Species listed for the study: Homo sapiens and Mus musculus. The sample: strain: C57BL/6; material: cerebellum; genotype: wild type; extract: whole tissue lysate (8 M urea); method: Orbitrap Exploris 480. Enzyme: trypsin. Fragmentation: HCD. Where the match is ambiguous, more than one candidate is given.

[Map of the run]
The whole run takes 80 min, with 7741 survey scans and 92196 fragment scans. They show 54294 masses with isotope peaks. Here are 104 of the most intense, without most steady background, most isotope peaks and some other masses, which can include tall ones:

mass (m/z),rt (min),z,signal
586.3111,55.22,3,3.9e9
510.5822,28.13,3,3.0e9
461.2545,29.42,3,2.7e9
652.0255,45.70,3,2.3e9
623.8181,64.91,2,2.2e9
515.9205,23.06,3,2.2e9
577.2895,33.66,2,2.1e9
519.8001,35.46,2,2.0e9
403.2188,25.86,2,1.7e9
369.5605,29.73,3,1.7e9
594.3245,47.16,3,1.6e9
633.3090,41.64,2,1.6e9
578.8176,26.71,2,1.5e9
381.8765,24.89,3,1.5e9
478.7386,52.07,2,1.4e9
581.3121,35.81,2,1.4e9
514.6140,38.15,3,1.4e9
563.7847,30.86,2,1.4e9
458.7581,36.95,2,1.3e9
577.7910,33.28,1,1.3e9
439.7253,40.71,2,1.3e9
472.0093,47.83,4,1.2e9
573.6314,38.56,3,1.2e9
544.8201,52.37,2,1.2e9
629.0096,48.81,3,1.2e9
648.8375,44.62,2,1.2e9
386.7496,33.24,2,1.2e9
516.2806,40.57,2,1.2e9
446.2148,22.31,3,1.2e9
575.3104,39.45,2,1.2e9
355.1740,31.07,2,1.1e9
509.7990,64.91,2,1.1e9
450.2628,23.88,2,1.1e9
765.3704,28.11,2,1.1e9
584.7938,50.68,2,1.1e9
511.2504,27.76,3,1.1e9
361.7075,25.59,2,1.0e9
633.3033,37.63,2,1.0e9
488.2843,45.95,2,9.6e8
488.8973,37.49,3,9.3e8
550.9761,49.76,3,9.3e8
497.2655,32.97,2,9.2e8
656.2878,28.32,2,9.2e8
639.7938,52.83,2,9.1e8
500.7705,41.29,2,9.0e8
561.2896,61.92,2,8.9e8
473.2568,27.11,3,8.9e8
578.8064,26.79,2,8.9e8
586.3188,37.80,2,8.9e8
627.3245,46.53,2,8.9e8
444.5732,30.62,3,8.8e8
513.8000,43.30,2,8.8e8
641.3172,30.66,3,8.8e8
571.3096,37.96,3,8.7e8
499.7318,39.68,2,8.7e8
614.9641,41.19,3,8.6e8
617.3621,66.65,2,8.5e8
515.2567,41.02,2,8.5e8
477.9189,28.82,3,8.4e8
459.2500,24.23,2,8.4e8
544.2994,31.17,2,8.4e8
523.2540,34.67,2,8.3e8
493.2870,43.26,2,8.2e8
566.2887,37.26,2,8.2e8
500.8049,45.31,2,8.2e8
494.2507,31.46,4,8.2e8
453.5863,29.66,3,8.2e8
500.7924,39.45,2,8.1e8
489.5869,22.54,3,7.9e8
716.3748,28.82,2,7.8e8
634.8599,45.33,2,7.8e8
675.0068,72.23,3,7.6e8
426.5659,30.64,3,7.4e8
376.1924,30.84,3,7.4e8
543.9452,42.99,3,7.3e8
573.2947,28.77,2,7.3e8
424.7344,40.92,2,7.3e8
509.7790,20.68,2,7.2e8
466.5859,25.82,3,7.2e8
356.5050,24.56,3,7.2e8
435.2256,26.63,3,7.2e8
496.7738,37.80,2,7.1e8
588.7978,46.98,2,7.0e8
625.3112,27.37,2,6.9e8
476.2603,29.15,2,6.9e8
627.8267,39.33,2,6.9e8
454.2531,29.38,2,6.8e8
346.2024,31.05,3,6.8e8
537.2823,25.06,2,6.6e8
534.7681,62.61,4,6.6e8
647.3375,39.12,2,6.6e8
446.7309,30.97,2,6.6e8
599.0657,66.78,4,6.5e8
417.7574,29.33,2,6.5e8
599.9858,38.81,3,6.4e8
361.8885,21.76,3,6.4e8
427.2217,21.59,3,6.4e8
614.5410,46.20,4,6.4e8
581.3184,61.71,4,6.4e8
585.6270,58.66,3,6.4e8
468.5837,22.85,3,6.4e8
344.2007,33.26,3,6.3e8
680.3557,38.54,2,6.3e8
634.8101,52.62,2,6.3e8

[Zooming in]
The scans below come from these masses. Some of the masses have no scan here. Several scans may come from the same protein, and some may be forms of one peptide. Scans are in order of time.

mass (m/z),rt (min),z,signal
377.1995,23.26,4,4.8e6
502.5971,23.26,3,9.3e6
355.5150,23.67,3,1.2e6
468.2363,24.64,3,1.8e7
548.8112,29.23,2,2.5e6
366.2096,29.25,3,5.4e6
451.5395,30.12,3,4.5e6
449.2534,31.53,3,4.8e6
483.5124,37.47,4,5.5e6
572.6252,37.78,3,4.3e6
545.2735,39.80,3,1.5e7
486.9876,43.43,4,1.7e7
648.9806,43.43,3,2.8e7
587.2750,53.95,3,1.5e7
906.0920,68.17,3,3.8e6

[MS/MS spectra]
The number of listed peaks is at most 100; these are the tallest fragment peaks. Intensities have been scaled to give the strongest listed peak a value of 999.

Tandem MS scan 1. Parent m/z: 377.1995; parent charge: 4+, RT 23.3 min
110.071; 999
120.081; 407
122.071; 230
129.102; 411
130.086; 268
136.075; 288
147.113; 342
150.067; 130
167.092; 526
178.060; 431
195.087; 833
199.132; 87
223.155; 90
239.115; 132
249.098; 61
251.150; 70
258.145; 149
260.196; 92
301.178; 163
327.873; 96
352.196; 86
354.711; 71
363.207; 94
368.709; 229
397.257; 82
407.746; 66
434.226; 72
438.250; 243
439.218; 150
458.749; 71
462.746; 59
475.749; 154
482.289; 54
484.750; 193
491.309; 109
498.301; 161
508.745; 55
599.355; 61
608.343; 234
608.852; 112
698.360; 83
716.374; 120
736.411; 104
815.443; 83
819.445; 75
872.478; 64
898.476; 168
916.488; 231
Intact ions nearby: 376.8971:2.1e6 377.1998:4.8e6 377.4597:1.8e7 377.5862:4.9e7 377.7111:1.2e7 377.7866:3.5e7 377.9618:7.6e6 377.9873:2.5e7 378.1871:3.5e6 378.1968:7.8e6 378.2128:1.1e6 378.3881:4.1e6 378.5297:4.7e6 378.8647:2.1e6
Peptide matches:
#1 LRTVEHMTVYEK | 99%
Annotated peaks: 110.071 imm. H | 129.102 y_1-18 | 147.113 y_1 | 136.075 imm. Y | 130.086 y_1-17 | 368.709 b_6^2 | 484.750 b_8^2 | 475.749 b_8-18^2 | 439.218 y_3 | 258.145 y_2-18 | 736.411 b_6 | 434.226 b_7^2 | 599.355 b_5

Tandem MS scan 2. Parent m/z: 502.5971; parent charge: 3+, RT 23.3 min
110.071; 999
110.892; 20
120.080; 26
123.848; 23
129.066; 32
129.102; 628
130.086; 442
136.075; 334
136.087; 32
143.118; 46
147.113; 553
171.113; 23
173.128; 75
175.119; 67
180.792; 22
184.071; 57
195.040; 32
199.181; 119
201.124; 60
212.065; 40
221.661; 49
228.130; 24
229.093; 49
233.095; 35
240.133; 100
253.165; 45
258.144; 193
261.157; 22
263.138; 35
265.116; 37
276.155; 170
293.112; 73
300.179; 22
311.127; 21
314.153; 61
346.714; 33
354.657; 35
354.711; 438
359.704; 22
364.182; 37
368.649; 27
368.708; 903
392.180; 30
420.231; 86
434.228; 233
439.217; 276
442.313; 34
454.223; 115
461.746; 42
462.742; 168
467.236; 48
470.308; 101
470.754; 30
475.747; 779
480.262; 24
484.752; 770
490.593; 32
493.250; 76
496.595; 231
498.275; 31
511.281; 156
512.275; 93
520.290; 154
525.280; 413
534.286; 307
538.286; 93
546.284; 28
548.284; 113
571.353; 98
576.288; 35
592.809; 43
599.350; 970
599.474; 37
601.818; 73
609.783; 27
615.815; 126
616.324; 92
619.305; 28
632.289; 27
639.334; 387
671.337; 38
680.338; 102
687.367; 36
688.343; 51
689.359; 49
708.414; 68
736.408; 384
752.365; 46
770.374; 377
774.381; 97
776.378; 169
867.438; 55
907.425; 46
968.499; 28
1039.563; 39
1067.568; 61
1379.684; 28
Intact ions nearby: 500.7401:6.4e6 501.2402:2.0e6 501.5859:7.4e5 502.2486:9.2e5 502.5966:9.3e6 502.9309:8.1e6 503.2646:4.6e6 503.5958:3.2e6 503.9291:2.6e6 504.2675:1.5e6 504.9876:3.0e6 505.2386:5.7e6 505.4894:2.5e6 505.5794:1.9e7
The same neutral mass as scan 1, in a different charge state and at about the same time. Shared peaks include that scan's b_5, b_6, b_6^2, b_7^2, b_8^2, y_1 and y_3.
Peptide matches:
#1 LRTVEHMTVYEK | 99%
Annotated peaks: 110.071 imm. H | 599.350 b_5 | 368.708 b_6^2 | 475.747 b_8-18^2 | 484.752 b_8^2 | 129.102 y_1-18 | 147.113 y_1 | 130.086 y_1-17 | 525.280 b_9-18^2 | 639.334 y_5 | 736.408 b_6 | 770.374 y_6 | 136.075 imm. Y | 534.286 b_9^2 | 439.217 y_3 | 434.228 b_7^2 | 496.595 precursor-18^3 | 258.144 y_2-18 | 276.155 y_2 | 615.815 b_10^2 | 454.223 y_7^2 | 680.338 b_11^2 | 470.308 b_4 | 571.353 a_5 | 538.286 y_4 | 173.128 int. TV-28 | 293.112 int. YE | 708.414 a_6 | 1067.568 b_9 | 201.124 int. TV | 688.343 y_11-17^2 | 907.425 y_7 | 752.365 y_6-18 | 253.165 b_2-17 | 1039.563 a_9 | 671.337 b_11-18^2 | 265.116 int. YE-28 | 263.138 int. VY | 233.095 int. MT | 442.313 a_4 | 392.180 int. VYE | 968.499 b_8 | 300.179 b_5^2 | 359.704 b_6-18^2

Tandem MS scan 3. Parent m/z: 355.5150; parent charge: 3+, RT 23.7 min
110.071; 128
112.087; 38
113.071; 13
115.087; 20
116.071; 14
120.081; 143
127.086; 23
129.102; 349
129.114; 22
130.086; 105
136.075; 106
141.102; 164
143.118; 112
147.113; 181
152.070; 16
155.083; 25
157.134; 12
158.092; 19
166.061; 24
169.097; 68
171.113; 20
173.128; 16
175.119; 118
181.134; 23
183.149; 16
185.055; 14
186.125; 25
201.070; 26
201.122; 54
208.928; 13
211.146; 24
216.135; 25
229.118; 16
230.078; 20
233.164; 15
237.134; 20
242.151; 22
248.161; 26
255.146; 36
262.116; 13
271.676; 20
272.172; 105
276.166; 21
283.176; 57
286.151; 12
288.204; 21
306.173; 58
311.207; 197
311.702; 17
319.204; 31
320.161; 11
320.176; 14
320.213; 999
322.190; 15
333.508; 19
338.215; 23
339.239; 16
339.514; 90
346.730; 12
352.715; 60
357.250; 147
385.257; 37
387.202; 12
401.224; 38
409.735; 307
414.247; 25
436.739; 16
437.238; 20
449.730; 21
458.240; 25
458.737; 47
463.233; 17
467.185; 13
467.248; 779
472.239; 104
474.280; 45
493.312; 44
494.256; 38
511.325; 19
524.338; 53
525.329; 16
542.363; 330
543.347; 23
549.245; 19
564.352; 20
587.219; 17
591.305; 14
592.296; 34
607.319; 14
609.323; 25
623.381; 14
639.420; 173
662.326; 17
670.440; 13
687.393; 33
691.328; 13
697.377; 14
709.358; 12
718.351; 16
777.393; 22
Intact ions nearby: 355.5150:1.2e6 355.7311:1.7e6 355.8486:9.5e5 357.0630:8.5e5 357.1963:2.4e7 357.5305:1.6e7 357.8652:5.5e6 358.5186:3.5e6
Peptide matches:
#1 MDNYRIPR | 95%
Annotated peaks: 467.248 y_7^2 | 409.735 y_6^2 | 175.119 y_1 | 136.075 imm. Y | 272.172 y_2 | 352.715 y_5^2 | 458.737 y_7-17^2 | 112.087 imm. R-17 | 401.224 y_6-17^2 | 385.257 y_3 | 255.146 y_2-17 | 687.393 y_5-17 | 458.240 y_7-18^2 | 129.114 imm. R | 158.092 y_1-17 | 549.245 int. DNYR

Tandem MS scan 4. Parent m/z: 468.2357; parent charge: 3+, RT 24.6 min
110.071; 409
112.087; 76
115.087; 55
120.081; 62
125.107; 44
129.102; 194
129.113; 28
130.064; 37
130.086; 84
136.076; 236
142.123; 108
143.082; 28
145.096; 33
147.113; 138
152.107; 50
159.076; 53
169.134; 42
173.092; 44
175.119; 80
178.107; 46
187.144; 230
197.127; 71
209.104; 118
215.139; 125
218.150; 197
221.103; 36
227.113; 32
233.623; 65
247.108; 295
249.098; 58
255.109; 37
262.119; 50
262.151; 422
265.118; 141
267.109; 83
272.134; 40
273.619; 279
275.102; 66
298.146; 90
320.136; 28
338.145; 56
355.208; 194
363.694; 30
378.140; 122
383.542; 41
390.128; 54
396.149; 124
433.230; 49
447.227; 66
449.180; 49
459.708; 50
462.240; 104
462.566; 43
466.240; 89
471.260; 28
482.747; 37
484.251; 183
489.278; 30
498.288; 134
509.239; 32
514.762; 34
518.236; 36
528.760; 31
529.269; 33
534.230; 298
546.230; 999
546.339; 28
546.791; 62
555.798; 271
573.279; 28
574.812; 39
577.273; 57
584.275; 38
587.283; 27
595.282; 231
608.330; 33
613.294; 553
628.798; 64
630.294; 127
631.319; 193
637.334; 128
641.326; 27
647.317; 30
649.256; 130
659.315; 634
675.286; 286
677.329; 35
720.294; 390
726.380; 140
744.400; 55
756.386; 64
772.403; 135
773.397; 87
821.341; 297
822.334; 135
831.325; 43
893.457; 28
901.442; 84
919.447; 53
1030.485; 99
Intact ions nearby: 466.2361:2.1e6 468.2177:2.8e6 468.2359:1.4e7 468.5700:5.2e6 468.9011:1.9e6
Peptide matches:
#1 EYDRLLEEHAK | 99%
Annotated peaks: 546.230 b_4-18 | 659.315 b_5-18 | 613.294 y_5 | 110.071 imm. H | 273.619 b_4-18^2 | 555.798 y_9^2 | 136.076 imm. Y | 595.282 y_5-18 | 218.150 y_2 | 129.102 y_1-18 | 355.208 y_3 | 484.251 y_4 | 265.118 a_2 | 726.380 y_6 | 147.113 y_1 | 772.403 b_6-18 | 498.288 y_8^2 | 637.334 y_10^2 | 396.149 int. EEH | 378.140 int. EEH-18 | 209.104 int. HA | 462.240 precursor-18^3 | 1030.485 b_8-18 | 298.146 y_5-18^2 | 466.240 y_4-18 | 901.442 b_7-18 | 130.086 y_1-17 | 267.109 int. EH | 112.087 imm. R-17 | 275.102 b_2-18 | 233.623 y_4-18^2 | 628.798 b_10^2 | 546.791 y_9-18^2 | 249.098 int. EH-18 | 338.145 int. EHA | 390.128 b_3-18 | 919.447 b_7 | 178.107 y_3^2 | 462.566 precursor-17^3 | 272.134 int. DR | 584.275 b_9-18^2 | 677.329 b_5 | 509.239 int. LEEH | 489.278 y_8-18^2 | 363.694 y_6^2 | 320.136 int. EHA-18 | 129.113 imm. R

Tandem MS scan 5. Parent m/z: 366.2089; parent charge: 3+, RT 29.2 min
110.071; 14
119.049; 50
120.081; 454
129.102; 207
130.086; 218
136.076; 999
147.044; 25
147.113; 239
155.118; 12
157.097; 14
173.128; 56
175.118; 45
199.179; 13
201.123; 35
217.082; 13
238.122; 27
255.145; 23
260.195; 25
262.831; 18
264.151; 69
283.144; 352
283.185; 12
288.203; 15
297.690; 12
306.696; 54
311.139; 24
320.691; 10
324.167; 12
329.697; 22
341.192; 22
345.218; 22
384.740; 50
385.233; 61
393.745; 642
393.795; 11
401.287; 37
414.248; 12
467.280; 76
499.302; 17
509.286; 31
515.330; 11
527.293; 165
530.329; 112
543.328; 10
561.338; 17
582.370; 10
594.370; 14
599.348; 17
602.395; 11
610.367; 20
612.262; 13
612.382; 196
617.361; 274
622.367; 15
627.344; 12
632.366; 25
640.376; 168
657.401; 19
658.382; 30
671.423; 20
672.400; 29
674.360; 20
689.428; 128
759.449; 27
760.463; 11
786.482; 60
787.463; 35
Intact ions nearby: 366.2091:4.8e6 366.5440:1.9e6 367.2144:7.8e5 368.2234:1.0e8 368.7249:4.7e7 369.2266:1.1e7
Peptide matches:
#1 YFPSRVSIK | 99%
Annotated peaks: 136.076 imm. Y | 393.745 y_7^2 | 120.081 imm. F | 283.144 a_2 | 147.113 y_1 | 130.086 y_1-17 | 129.102 y_1-18 | 640.376 int. PSRVSI | 527.293 int. PSRVS | 689.428 y_6 | 467.280 y_8^2 | 385.233 y_7-17^2 | 786.482 y_7 | 173.128 int. SI-28 | 384.740 y_7-18^2 | 201.123 int. SI | 672.400 y_6-17 | 260.195 y_2 | 311.139 b_2 | 341.192 int. PSR | 345.218 y_6^2 | 671.423 y_6-18 | 262.831 y_7^3 | 602.395 y_5

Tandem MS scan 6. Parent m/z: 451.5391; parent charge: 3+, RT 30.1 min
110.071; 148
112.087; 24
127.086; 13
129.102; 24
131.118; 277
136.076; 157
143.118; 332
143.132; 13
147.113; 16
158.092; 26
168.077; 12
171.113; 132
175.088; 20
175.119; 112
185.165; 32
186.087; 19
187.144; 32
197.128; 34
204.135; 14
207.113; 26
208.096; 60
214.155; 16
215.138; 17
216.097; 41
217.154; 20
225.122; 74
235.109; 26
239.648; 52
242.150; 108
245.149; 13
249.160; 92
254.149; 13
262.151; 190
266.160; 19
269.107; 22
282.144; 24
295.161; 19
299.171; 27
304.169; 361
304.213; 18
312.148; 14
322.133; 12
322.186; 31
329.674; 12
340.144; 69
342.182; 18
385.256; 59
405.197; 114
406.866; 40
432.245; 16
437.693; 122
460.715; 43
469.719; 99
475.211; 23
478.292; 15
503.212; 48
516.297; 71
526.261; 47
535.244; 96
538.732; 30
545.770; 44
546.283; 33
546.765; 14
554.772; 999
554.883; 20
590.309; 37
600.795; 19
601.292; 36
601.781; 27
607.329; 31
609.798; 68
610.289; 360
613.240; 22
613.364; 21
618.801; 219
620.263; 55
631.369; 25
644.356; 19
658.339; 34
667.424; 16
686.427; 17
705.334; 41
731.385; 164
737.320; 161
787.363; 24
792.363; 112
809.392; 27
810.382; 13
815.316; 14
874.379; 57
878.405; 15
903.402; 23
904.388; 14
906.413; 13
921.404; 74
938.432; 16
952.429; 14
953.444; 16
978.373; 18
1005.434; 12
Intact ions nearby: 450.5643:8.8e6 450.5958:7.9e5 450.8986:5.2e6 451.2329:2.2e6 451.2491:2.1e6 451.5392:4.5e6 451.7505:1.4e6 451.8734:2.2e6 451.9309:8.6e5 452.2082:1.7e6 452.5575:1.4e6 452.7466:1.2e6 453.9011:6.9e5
Peptide matches:
#1 IYAMHW(ox)GTDSR | 90%
Annotated peaks: 262.151 y_2 | 737.320 y_6 | 136.076 imm. Y | 110.071 imm. H | 437.693 y_7^2 | 175.119 y_1 | 535.244 y_5 | 249.160 a_2 | 874.379 y_7 | 620.263 y_10^2 | 503.212 y_8^2 | 538.732 y_9^2 | 158.092 y_1-17 | 112.087 imm. R-17

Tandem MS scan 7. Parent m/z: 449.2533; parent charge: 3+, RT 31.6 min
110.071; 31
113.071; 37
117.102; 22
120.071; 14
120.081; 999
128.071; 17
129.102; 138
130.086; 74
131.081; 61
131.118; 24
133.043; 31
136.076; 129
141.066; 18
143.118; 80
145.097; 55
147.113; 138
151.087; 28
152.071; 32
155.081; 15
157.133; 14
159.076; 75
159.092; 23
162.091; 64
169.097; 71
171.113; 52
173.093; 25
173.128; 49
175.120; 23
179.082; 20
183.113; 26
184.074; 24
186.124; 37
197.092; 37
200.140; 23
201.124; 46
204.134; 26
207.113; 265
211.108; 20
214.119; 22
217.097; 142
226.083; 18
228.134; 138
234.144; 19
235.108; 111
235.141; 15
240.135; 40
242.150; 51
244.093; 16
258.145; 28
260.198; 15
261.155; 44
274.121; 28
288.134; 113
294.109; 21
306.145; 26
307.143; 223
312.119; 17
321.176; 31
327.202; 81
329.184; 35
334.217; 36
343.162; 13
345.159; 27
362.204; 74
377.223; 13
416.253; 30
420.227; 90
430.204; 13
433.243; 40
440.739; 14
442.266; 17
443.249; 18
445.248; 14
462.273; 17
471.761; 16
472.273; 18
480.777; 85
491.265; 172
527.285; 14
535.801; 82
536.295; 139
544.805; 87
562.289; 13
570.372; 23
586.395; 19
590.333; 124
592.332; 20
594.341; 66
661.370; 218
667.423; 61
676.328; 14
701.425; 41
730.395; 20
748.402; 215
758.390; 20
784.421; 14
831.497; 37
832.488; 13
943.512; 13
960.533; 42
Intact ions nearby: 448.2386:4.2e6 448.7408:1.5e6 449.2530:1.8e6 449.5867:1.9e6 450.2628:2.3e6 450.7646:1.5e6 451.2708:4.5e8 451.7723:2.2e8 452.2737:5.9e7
Peptide matches:
#1 GTVQEAGRLLSSK | 99%
Annotated peaks: 536.295 y_10-17^2 | 129.102 y_1-18 | 147.113 y_1 | 544.805 y_10^2 | 480.777 y_9^2 | 535.801 y_10-18^2 | 159.076 b_2 | 130.086 y_1-17 | 594.341 y_11^2 | 131.081 a_2 | 240.135 b_3-18 | 831.497 y_8 | 321.176 y_3 | 416.253 y_8^2 | 258.145 b_3 | 234.144 y_2 | 141.066 b_2-18 | 443.249 precursor-18^3 | 943.512 y_9-17
Probable second peptide in the scan: FSAVALC(cam)K, charge 2, m/z 448.24; its peaks: 235.108 b_2 | 306.145 b_3 | 307.143 y_2 | 420.227 y_3 | 491.265 y_4 | 590.333 y_5 | 661.370 y_6 | 748.402 y_7

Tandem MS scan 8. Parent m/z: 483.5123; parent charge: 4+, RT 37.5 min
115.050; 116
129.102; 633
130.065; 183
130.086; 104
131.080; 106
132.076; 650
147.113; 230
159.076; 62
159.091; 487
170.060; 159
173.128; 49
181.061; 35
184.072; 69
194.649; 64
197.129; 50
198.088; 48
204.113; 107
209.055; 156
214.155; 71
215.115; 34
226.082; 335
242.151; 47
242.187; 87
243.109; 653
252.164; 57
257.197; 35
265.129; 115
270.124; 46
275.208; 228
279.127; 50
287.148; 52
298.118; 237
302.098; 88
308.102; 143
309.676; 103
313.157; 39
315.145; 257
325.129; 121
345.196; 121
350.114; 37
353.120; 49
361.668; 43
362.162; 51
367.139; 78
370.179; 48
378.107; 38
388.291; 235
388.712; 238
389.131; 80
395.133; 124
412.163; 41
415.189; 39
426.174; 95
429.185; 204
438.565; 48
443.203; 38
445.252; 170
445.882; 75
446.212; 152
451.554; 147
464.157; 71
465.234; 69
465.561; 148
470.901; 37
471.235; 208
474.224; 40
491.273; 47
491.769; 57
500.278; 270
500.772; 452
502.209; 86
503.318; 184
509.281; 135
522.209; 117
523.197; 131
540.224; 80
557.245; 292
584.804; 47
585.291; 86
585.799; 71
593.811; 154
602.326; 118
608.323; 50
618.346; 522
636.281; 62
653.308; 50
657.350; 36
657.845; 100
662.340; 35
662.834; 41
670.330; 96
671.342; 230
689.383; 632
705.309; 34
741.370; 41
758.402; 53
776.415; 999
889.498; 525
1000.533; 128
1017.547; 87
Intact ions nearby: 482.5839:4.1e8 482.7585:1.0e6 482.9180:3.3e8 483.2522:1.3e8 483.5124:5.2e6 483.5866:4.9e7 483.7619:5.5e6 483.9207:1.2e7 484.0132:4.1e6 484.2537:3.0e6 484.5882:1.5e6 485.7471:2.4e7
Peptide matches: no confident match
A peptide near this m/z would explain some peaks: NQWQLSADDLKK, charge 3, m/z 482.58; its peaks: 147.113 y_1 | 243.109 b_2 | 275.208 y_2 | 388.291 y_3 | 429.185 b_3 | 503.318 y_4 | 557.245 b_4 | 618.346 y_5 | 670.330 b_5 | 689.383 y_6 | 776.415 y_7 | 889.498 y_8

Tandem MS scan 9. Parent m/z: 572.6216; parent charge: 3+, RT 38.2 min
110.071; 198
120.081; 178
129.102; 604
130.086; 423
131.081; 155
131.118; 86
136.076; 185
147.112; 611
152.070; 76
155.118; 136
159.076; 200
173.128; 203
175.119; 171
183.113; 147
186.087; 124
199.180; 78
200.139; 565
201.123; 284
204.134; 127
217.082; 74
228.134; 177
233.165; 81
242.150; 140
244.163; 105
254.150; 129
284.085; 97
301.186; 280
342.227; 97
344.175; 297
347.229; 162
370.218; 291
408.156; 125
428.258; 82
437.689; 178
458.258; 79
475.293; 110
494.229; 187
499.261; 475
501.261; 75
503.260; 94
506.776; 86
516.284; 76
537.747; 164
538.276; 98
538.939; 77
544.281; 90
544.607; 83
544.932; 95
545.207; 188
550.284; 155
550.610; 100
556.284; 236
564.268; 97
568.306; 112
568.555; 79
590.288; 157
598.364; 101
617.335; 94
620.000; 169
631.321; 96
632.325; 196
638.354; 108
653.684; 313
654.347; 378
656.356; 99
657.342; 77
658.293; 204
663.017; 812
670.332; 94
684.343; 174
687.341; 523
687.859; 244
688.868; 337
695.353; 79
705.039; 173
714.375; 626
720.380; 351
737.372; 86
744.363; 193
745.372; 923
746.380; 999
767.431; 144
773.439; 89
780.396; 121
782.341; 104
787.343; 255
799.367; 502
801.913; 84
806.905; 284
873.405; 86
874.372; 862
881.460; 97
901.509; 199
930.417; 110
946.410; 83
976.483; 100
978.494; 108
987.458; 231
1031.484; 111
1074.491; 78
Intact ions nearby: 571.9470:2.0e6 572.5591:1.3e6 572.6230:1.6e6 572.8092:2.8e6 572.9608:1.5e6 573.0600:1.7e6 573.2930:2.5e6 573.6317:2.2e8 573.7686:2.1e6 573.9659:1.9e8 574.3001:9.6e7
Peptide matches:
#1 VSASNILGTGEPSGPSSR | 75%
Annotated peaks: 687.341 y_7 | 344.175 y_7^2 | 175.119 y_1 | 590.288 y_6 | 1031.484 y_11 | 564.268 y_12-17^2 | 503.260 y_5 | 873.405 y_9

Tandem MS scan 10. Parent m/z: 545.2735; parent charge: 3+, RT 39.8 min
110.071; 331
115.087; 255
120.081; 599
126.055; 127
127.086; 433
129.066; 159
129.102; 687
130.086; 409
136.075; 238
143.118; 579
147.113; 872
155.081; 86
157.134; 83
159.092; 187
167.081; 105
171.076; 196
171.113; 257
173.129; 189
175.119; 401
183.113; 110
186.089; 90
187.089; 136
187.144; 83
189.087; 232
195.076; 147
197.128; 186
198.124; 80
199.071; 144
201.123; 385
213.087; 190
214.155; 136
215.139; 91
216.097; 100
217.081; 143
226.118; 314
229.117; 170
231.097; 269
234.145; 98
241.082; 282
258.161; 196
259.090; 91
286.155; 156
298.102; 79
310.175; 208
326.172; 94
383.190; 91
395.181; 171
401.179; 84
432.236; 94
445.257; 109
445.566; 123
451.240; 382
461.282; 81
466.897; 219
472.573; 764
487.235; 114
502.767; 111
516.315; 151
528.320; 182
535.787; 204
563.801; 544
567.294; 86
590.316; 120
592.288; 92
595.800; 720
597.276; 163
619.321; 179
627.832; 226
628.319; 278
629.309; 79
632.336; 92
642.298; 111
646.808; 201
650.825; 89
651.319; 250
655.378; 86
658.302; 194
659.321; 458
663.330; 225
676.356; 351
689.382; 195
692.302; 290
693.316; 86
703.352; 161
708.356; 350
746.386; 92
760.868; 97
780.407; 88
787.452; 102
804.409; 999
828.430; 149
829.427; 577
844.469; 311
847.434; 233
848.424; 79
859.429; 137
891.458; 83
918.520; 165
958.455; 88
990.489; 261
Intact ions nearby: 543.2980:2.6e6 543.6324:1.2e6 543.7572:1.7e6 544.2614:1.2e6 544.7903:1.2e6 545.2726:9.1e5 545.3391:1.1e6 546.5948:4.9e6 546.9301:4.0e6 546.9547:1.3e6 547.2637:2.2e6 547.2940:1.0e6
Peptide matches:
#1 LDIGNTEMKLEENK | 90%
Annotated peaks: 147.113 y_1 | 129.102 y_1-18 | 130.086 y_1-17 | 201.123 a_2 | 646.808 y_11^2 | 229.117 b_2 | 597.276 b_6-17 | 703.352 y_12^2 | 187.089 y_3-17^2 | 760.868 y_13^2 | 632.336 y_5 | 891.458 y_7
Probable second peptide in the scan: KADIGVAM(ox)GIAGSDVSK, charge 3, m/z 545.62; its peaks: 234.145 y_2 | 592.288 y_6 | 655.378 b_7 | 663.330 y_7 | 859.429 b_9

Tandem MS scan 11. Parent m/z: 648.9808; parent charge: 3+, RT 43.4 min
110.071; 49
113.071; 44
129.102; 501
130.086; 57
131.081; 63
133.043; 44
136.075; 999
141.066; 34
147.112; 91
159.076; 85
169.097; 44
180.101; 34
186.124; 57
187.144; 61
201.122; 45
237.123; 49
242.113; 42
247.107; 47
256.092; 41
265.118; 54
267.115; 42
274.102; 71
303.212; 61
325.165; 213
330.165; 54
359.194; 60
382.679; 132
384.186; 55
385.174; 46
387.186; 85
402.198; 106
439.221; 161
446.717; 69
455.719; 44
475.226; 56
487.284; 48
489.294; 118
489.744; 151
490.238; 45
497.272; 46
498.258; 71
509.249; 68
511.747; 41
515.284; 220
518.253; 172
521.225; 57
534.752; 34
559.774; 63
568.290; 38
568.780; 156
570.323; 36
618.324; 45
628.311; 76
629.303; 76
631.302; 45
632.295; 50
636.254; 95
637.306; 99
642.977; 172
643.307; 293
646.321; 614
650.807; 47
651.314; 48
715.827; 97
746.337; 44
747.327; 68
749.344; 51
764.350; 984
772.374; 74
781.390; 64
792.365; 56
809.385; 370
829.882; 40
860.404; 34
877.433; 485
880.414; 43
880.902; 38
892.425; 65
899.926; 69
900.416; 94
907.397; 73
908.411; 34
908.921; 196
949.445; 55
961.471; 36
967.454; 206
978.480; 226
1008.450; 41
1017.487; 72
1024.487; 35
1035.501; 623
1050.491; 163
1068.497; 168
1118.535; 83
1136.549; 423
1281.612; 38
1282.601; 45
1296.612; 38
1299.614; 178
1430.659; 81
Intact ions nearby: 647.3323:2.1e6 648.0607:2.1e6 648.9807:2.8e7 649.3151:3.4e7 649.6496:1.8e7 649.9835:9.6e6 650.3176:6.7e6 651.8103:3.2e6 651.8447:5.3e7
Peptide matches:
#1 KGTDIMYTGTLDC(cam)WRK | 99%
Annotated peaks: 136.075 imm. Y | 764.350 y_5 | 1035.501 y_8 | 646.321 b_6 | 129.102 y_1-18 | 877.433 y_6 | 1136.549 y_9 | 809.385 b_7 | 643.307 precursor-17^3 | 978.480 y_7 | 515.284 b_5 | 325.165 y_4^2 | 967.454 b_9 | 908.921 y_15^2 | 1299.614 y_10 | 642.977 precursor-18^3 | 518.253 y_8^2 | 1068.497 b_10 | 1050.491 b_10-18 | 439.221 y_6^2 | 568.780 y_9^2 | 489.744 y_7^2 | 382.679 y_5^2 | 489.294 y_3 | 402.198 b_4 | 715.827 y_11^2 | 147.112 y_1 | 387.186 int. GTDI | 159.076 int. GT | 1118.535 y_9-18 | 1430.659 y_11 | 628.311 b_6-18 | 772.374 y_12^2 | 1017.487 y_8-18 | 498.258 b_5-17 | 274.102 int. GTD | 446.717 b_8-18^2 | 509.249 y_8-18^2 | 747.327 y_5-17 | 892.425 b_8-18 | 781.390 a_7 | 131.081 int. GT-28 | 559.774 y_9-18^2 | 303.212 y_2 | 186.124 b_2 | 130.086 y_1-17 | 475.226 b_9-18^2 | 792.365 b_7-17 | 949.445 b_9-18 | 384.186 b_4-18 | 265.118 int. YT | 330.165 int. TDI | 632.295 y_4-17 | 237.123 int. YT-28 | 487.284 a_5 | 247.107 int. YT-18 | 497.272 b_5-18 | 385.174 b_4-17 | 618.324 a_6 | 169.097 b_2-17 | 455.719 b_8^2 | 746.337 y_5-18 | 133.043 imm. C(cam) | 880.414 y_14^2 | 256.092 int. GTD-18 | 829.882 y_13^2 | 1296.612 b_12 | 1281.612 y_10-18 | 860.404 y_6-17 | 141.066 int. GT-18 | 534.752 b_10^2

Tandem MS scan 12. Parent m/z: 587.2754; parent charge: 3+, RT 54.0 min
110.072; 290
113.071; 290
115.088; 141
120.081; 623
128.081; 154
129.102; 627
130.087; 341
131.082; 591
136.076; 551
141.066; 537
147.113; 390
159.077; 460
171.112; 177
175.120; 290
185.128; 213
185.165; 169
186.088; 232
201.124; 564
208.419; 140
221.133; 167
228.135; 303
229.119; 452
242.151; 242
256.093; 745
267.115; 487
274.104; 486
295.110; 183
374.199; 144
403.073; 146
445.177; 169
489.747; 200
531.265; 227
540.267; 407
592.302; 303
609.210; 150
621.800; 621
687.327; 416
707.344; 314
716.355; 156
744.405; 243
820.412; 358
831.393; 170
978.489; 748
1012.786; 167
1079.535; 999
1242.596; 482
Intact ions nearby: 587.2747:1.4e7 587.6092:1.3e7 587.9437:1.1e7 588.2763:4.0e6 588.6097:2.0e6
Peptide matches:
#1 GTDIMYTGTLDCWRK | 99%
Annotated peaks: 1079.535 y_9 | 978.489 y_8 | 256.093 b_3-18 | 129.102 y_1-18 | 621.800 y_10^2 | 131.082 a_2 | 201.124 int. DI-28 | 136.076 imm. Y | 141.066 b_2-18 | 267.115 int. MY-28 | 274.104 b_3 | 1242.596 y_10 | 159.077 b_2 | 229.119 int. DI | 687.327 y_11^2 | 540.267 y_9^2 | 147.113 y_1 | 820.412 y_6 | 130.087 y_1-17 | 592.302 y_4 | 531.265 y_9-18^2 | 489.747 y_8^2 | 295.110 int. MY

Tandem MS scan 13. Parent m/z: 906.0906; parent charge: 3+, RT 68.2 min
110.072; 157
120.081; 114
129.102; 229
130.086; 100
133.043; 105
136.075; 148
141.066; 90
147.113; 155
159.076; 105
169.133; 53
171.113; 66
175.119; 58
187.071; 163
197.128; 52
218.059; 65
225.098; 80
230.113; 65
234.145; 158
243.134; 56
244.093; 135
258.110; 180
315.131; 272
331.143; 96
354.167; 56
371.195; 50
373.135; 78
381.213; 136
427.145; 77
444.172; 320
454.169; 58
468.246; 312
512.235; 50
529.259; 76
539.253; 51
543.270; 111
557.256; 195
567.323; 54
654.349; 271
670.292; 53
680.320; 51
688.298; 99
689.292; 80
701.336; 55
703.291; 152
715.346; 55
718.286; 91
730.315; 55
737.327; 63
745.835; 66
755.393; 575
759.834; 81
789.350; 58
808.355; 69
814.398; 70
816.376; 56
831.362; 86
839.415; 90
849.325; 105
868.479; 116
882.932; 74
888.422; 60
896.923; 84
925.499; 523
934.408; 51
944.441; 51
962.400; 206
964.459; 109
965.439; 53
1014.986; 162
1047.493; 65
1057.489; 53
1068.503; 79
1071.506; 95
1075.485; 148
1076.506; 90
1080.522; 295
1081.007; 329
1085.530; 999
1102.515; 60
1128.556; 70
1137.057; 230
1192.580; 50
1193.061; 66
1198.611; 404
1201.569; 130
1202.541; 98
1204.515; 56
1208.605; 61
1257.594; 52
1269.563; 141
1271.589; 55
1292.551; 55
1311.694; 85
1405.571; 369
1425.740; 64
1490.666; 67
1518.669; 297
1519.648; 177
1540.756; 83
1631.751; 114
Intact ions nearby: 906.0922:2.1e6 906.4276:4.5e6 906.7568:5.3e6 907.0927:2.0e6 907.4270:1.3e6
Peptide matches:
#1 ADQELMTYSHDNIIC(cam)GITSVSFSK | 99%
Annotated peaks: 1085.530 y_10 | 755.393 y_7 | 925.499 y_9 | 1198.611 y_11 | 1405.571 b_12 | 444.172 b_4 | 468.246 y_4 | 1518.669 b_13 | 1080.522 y_19^2 | 315.131 b_3 | 654.349 y_6 | 1137.057 y_20^2 | 129.102 y_1-18 | 557.256 b_5 | 258.110 int. QE | 187.071 b_2 | 1014.986 y_18^2 | 234.145 y_2 | 110.072 imm. H | 147.113 y_1 | 703.291 b_12^2 | 136.075 imm. Y | 1075.485 b_19^2 | 381.213 y_3 | 244.093 int. DQ | 1201.569 y_21^2 | 868.479 y_8 | 1631.751 b_14 | 120.081 imm. F | 543.270 y_10^2 | 964.459 y_17^2 | 159.076 a_2 | 133.043 imm. C(cam) | 130.086 y_1-17 | 688.298 b_6 | 331.143 int. IC(cam)G | 1071.506 y_19-18^2 | 839.415 y_15^2 | 1311.694 y_12 | 1540.756 y_14 | 759.834 b_13^2 | 225.098 int. SH | 1068.503 y_10-17 | 373.135 int. DQE | 427.145 b_4-17 | 529.259 a_5 | 882.932 y_16^2 | 1128.556 y_20-17^2 | 1490.666 a_13 | 1193.061 y_21-17^2 | 171.113 int. GI | 230.113 int. QE-28 | 218.059 int. C(cam)G | 1425.740 y_13 | 454.169 int. SHDN | 789.350 b_7 | 816.376 b_14^2 | 243.134 int. EL | 567.323 y_5 | 670.292 b_6-18 | 934.408 b_8-18 | 539.253 b_5-18 | 1192.580 y_21-18^2 | 371.195 int. QEL

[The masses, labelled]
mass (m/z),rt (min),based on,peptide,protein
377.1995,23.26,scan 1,LRTVEHMTVYEK,Enpp6
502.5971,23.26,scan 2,LRTVEHMTVYEK,Enpp6
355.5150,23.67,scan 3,MDNYRIPR,Acox1
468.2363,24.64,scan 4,EYDRLLEEHAK,Bcap31
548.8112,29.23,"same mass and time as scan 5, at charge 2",YFPSRVSIK,Mob4
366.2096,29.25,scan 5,YFPSRVSIK,Mob4
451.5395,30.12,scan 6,IYAMHW(ox)GTDSR,Gnb1 (or a close relative)
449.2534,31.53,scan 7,GTVQEAGRLLSSK,Ankmy2
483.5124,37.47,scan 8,no label,-
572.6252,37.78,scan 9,VSASNILGTGEPSGPSSR (uncertain),"Cntn2, if the peptide is right"
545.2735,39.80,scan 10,LDIGNTEMKLEENK,Bcap31
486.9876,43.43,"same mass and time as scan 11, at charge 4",KGTDIMYTGTLDC(cam)WRK,Slc25a5
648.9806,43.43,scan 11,KGTDIMYTGTLDC(cam)WRK,Slc25a5
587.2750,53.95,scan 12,GTDIMYTGTLDCWRK,Slc25a5
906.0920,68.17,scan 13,ADQELMTYSHDNIIC(cam)GITSVSFSK,Gnb1

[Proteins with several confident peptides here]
- Scans 4 and 10: 2 peptides of B-cell receptor-associated protein 31 (Bcap31, Q61335). These scans cover residues 168-181 and 221-231 of its 245 residues.
- Scans 6 and 13: 2 peptides of Guanine nucleotide-binding protein G(I)/G(S)/G(T) subunit beta-1 (Gnb1, P62874). These scans cover residues 58-68 and 257-280 of its 340 residues. 1 of the peptides could also come from a close relative.
- Scans 11 and 12: 2 peptides of ADP/ATP translocase 2 (Slc25a5, P51881). These scans cover residues 245-260 of its 298 residues.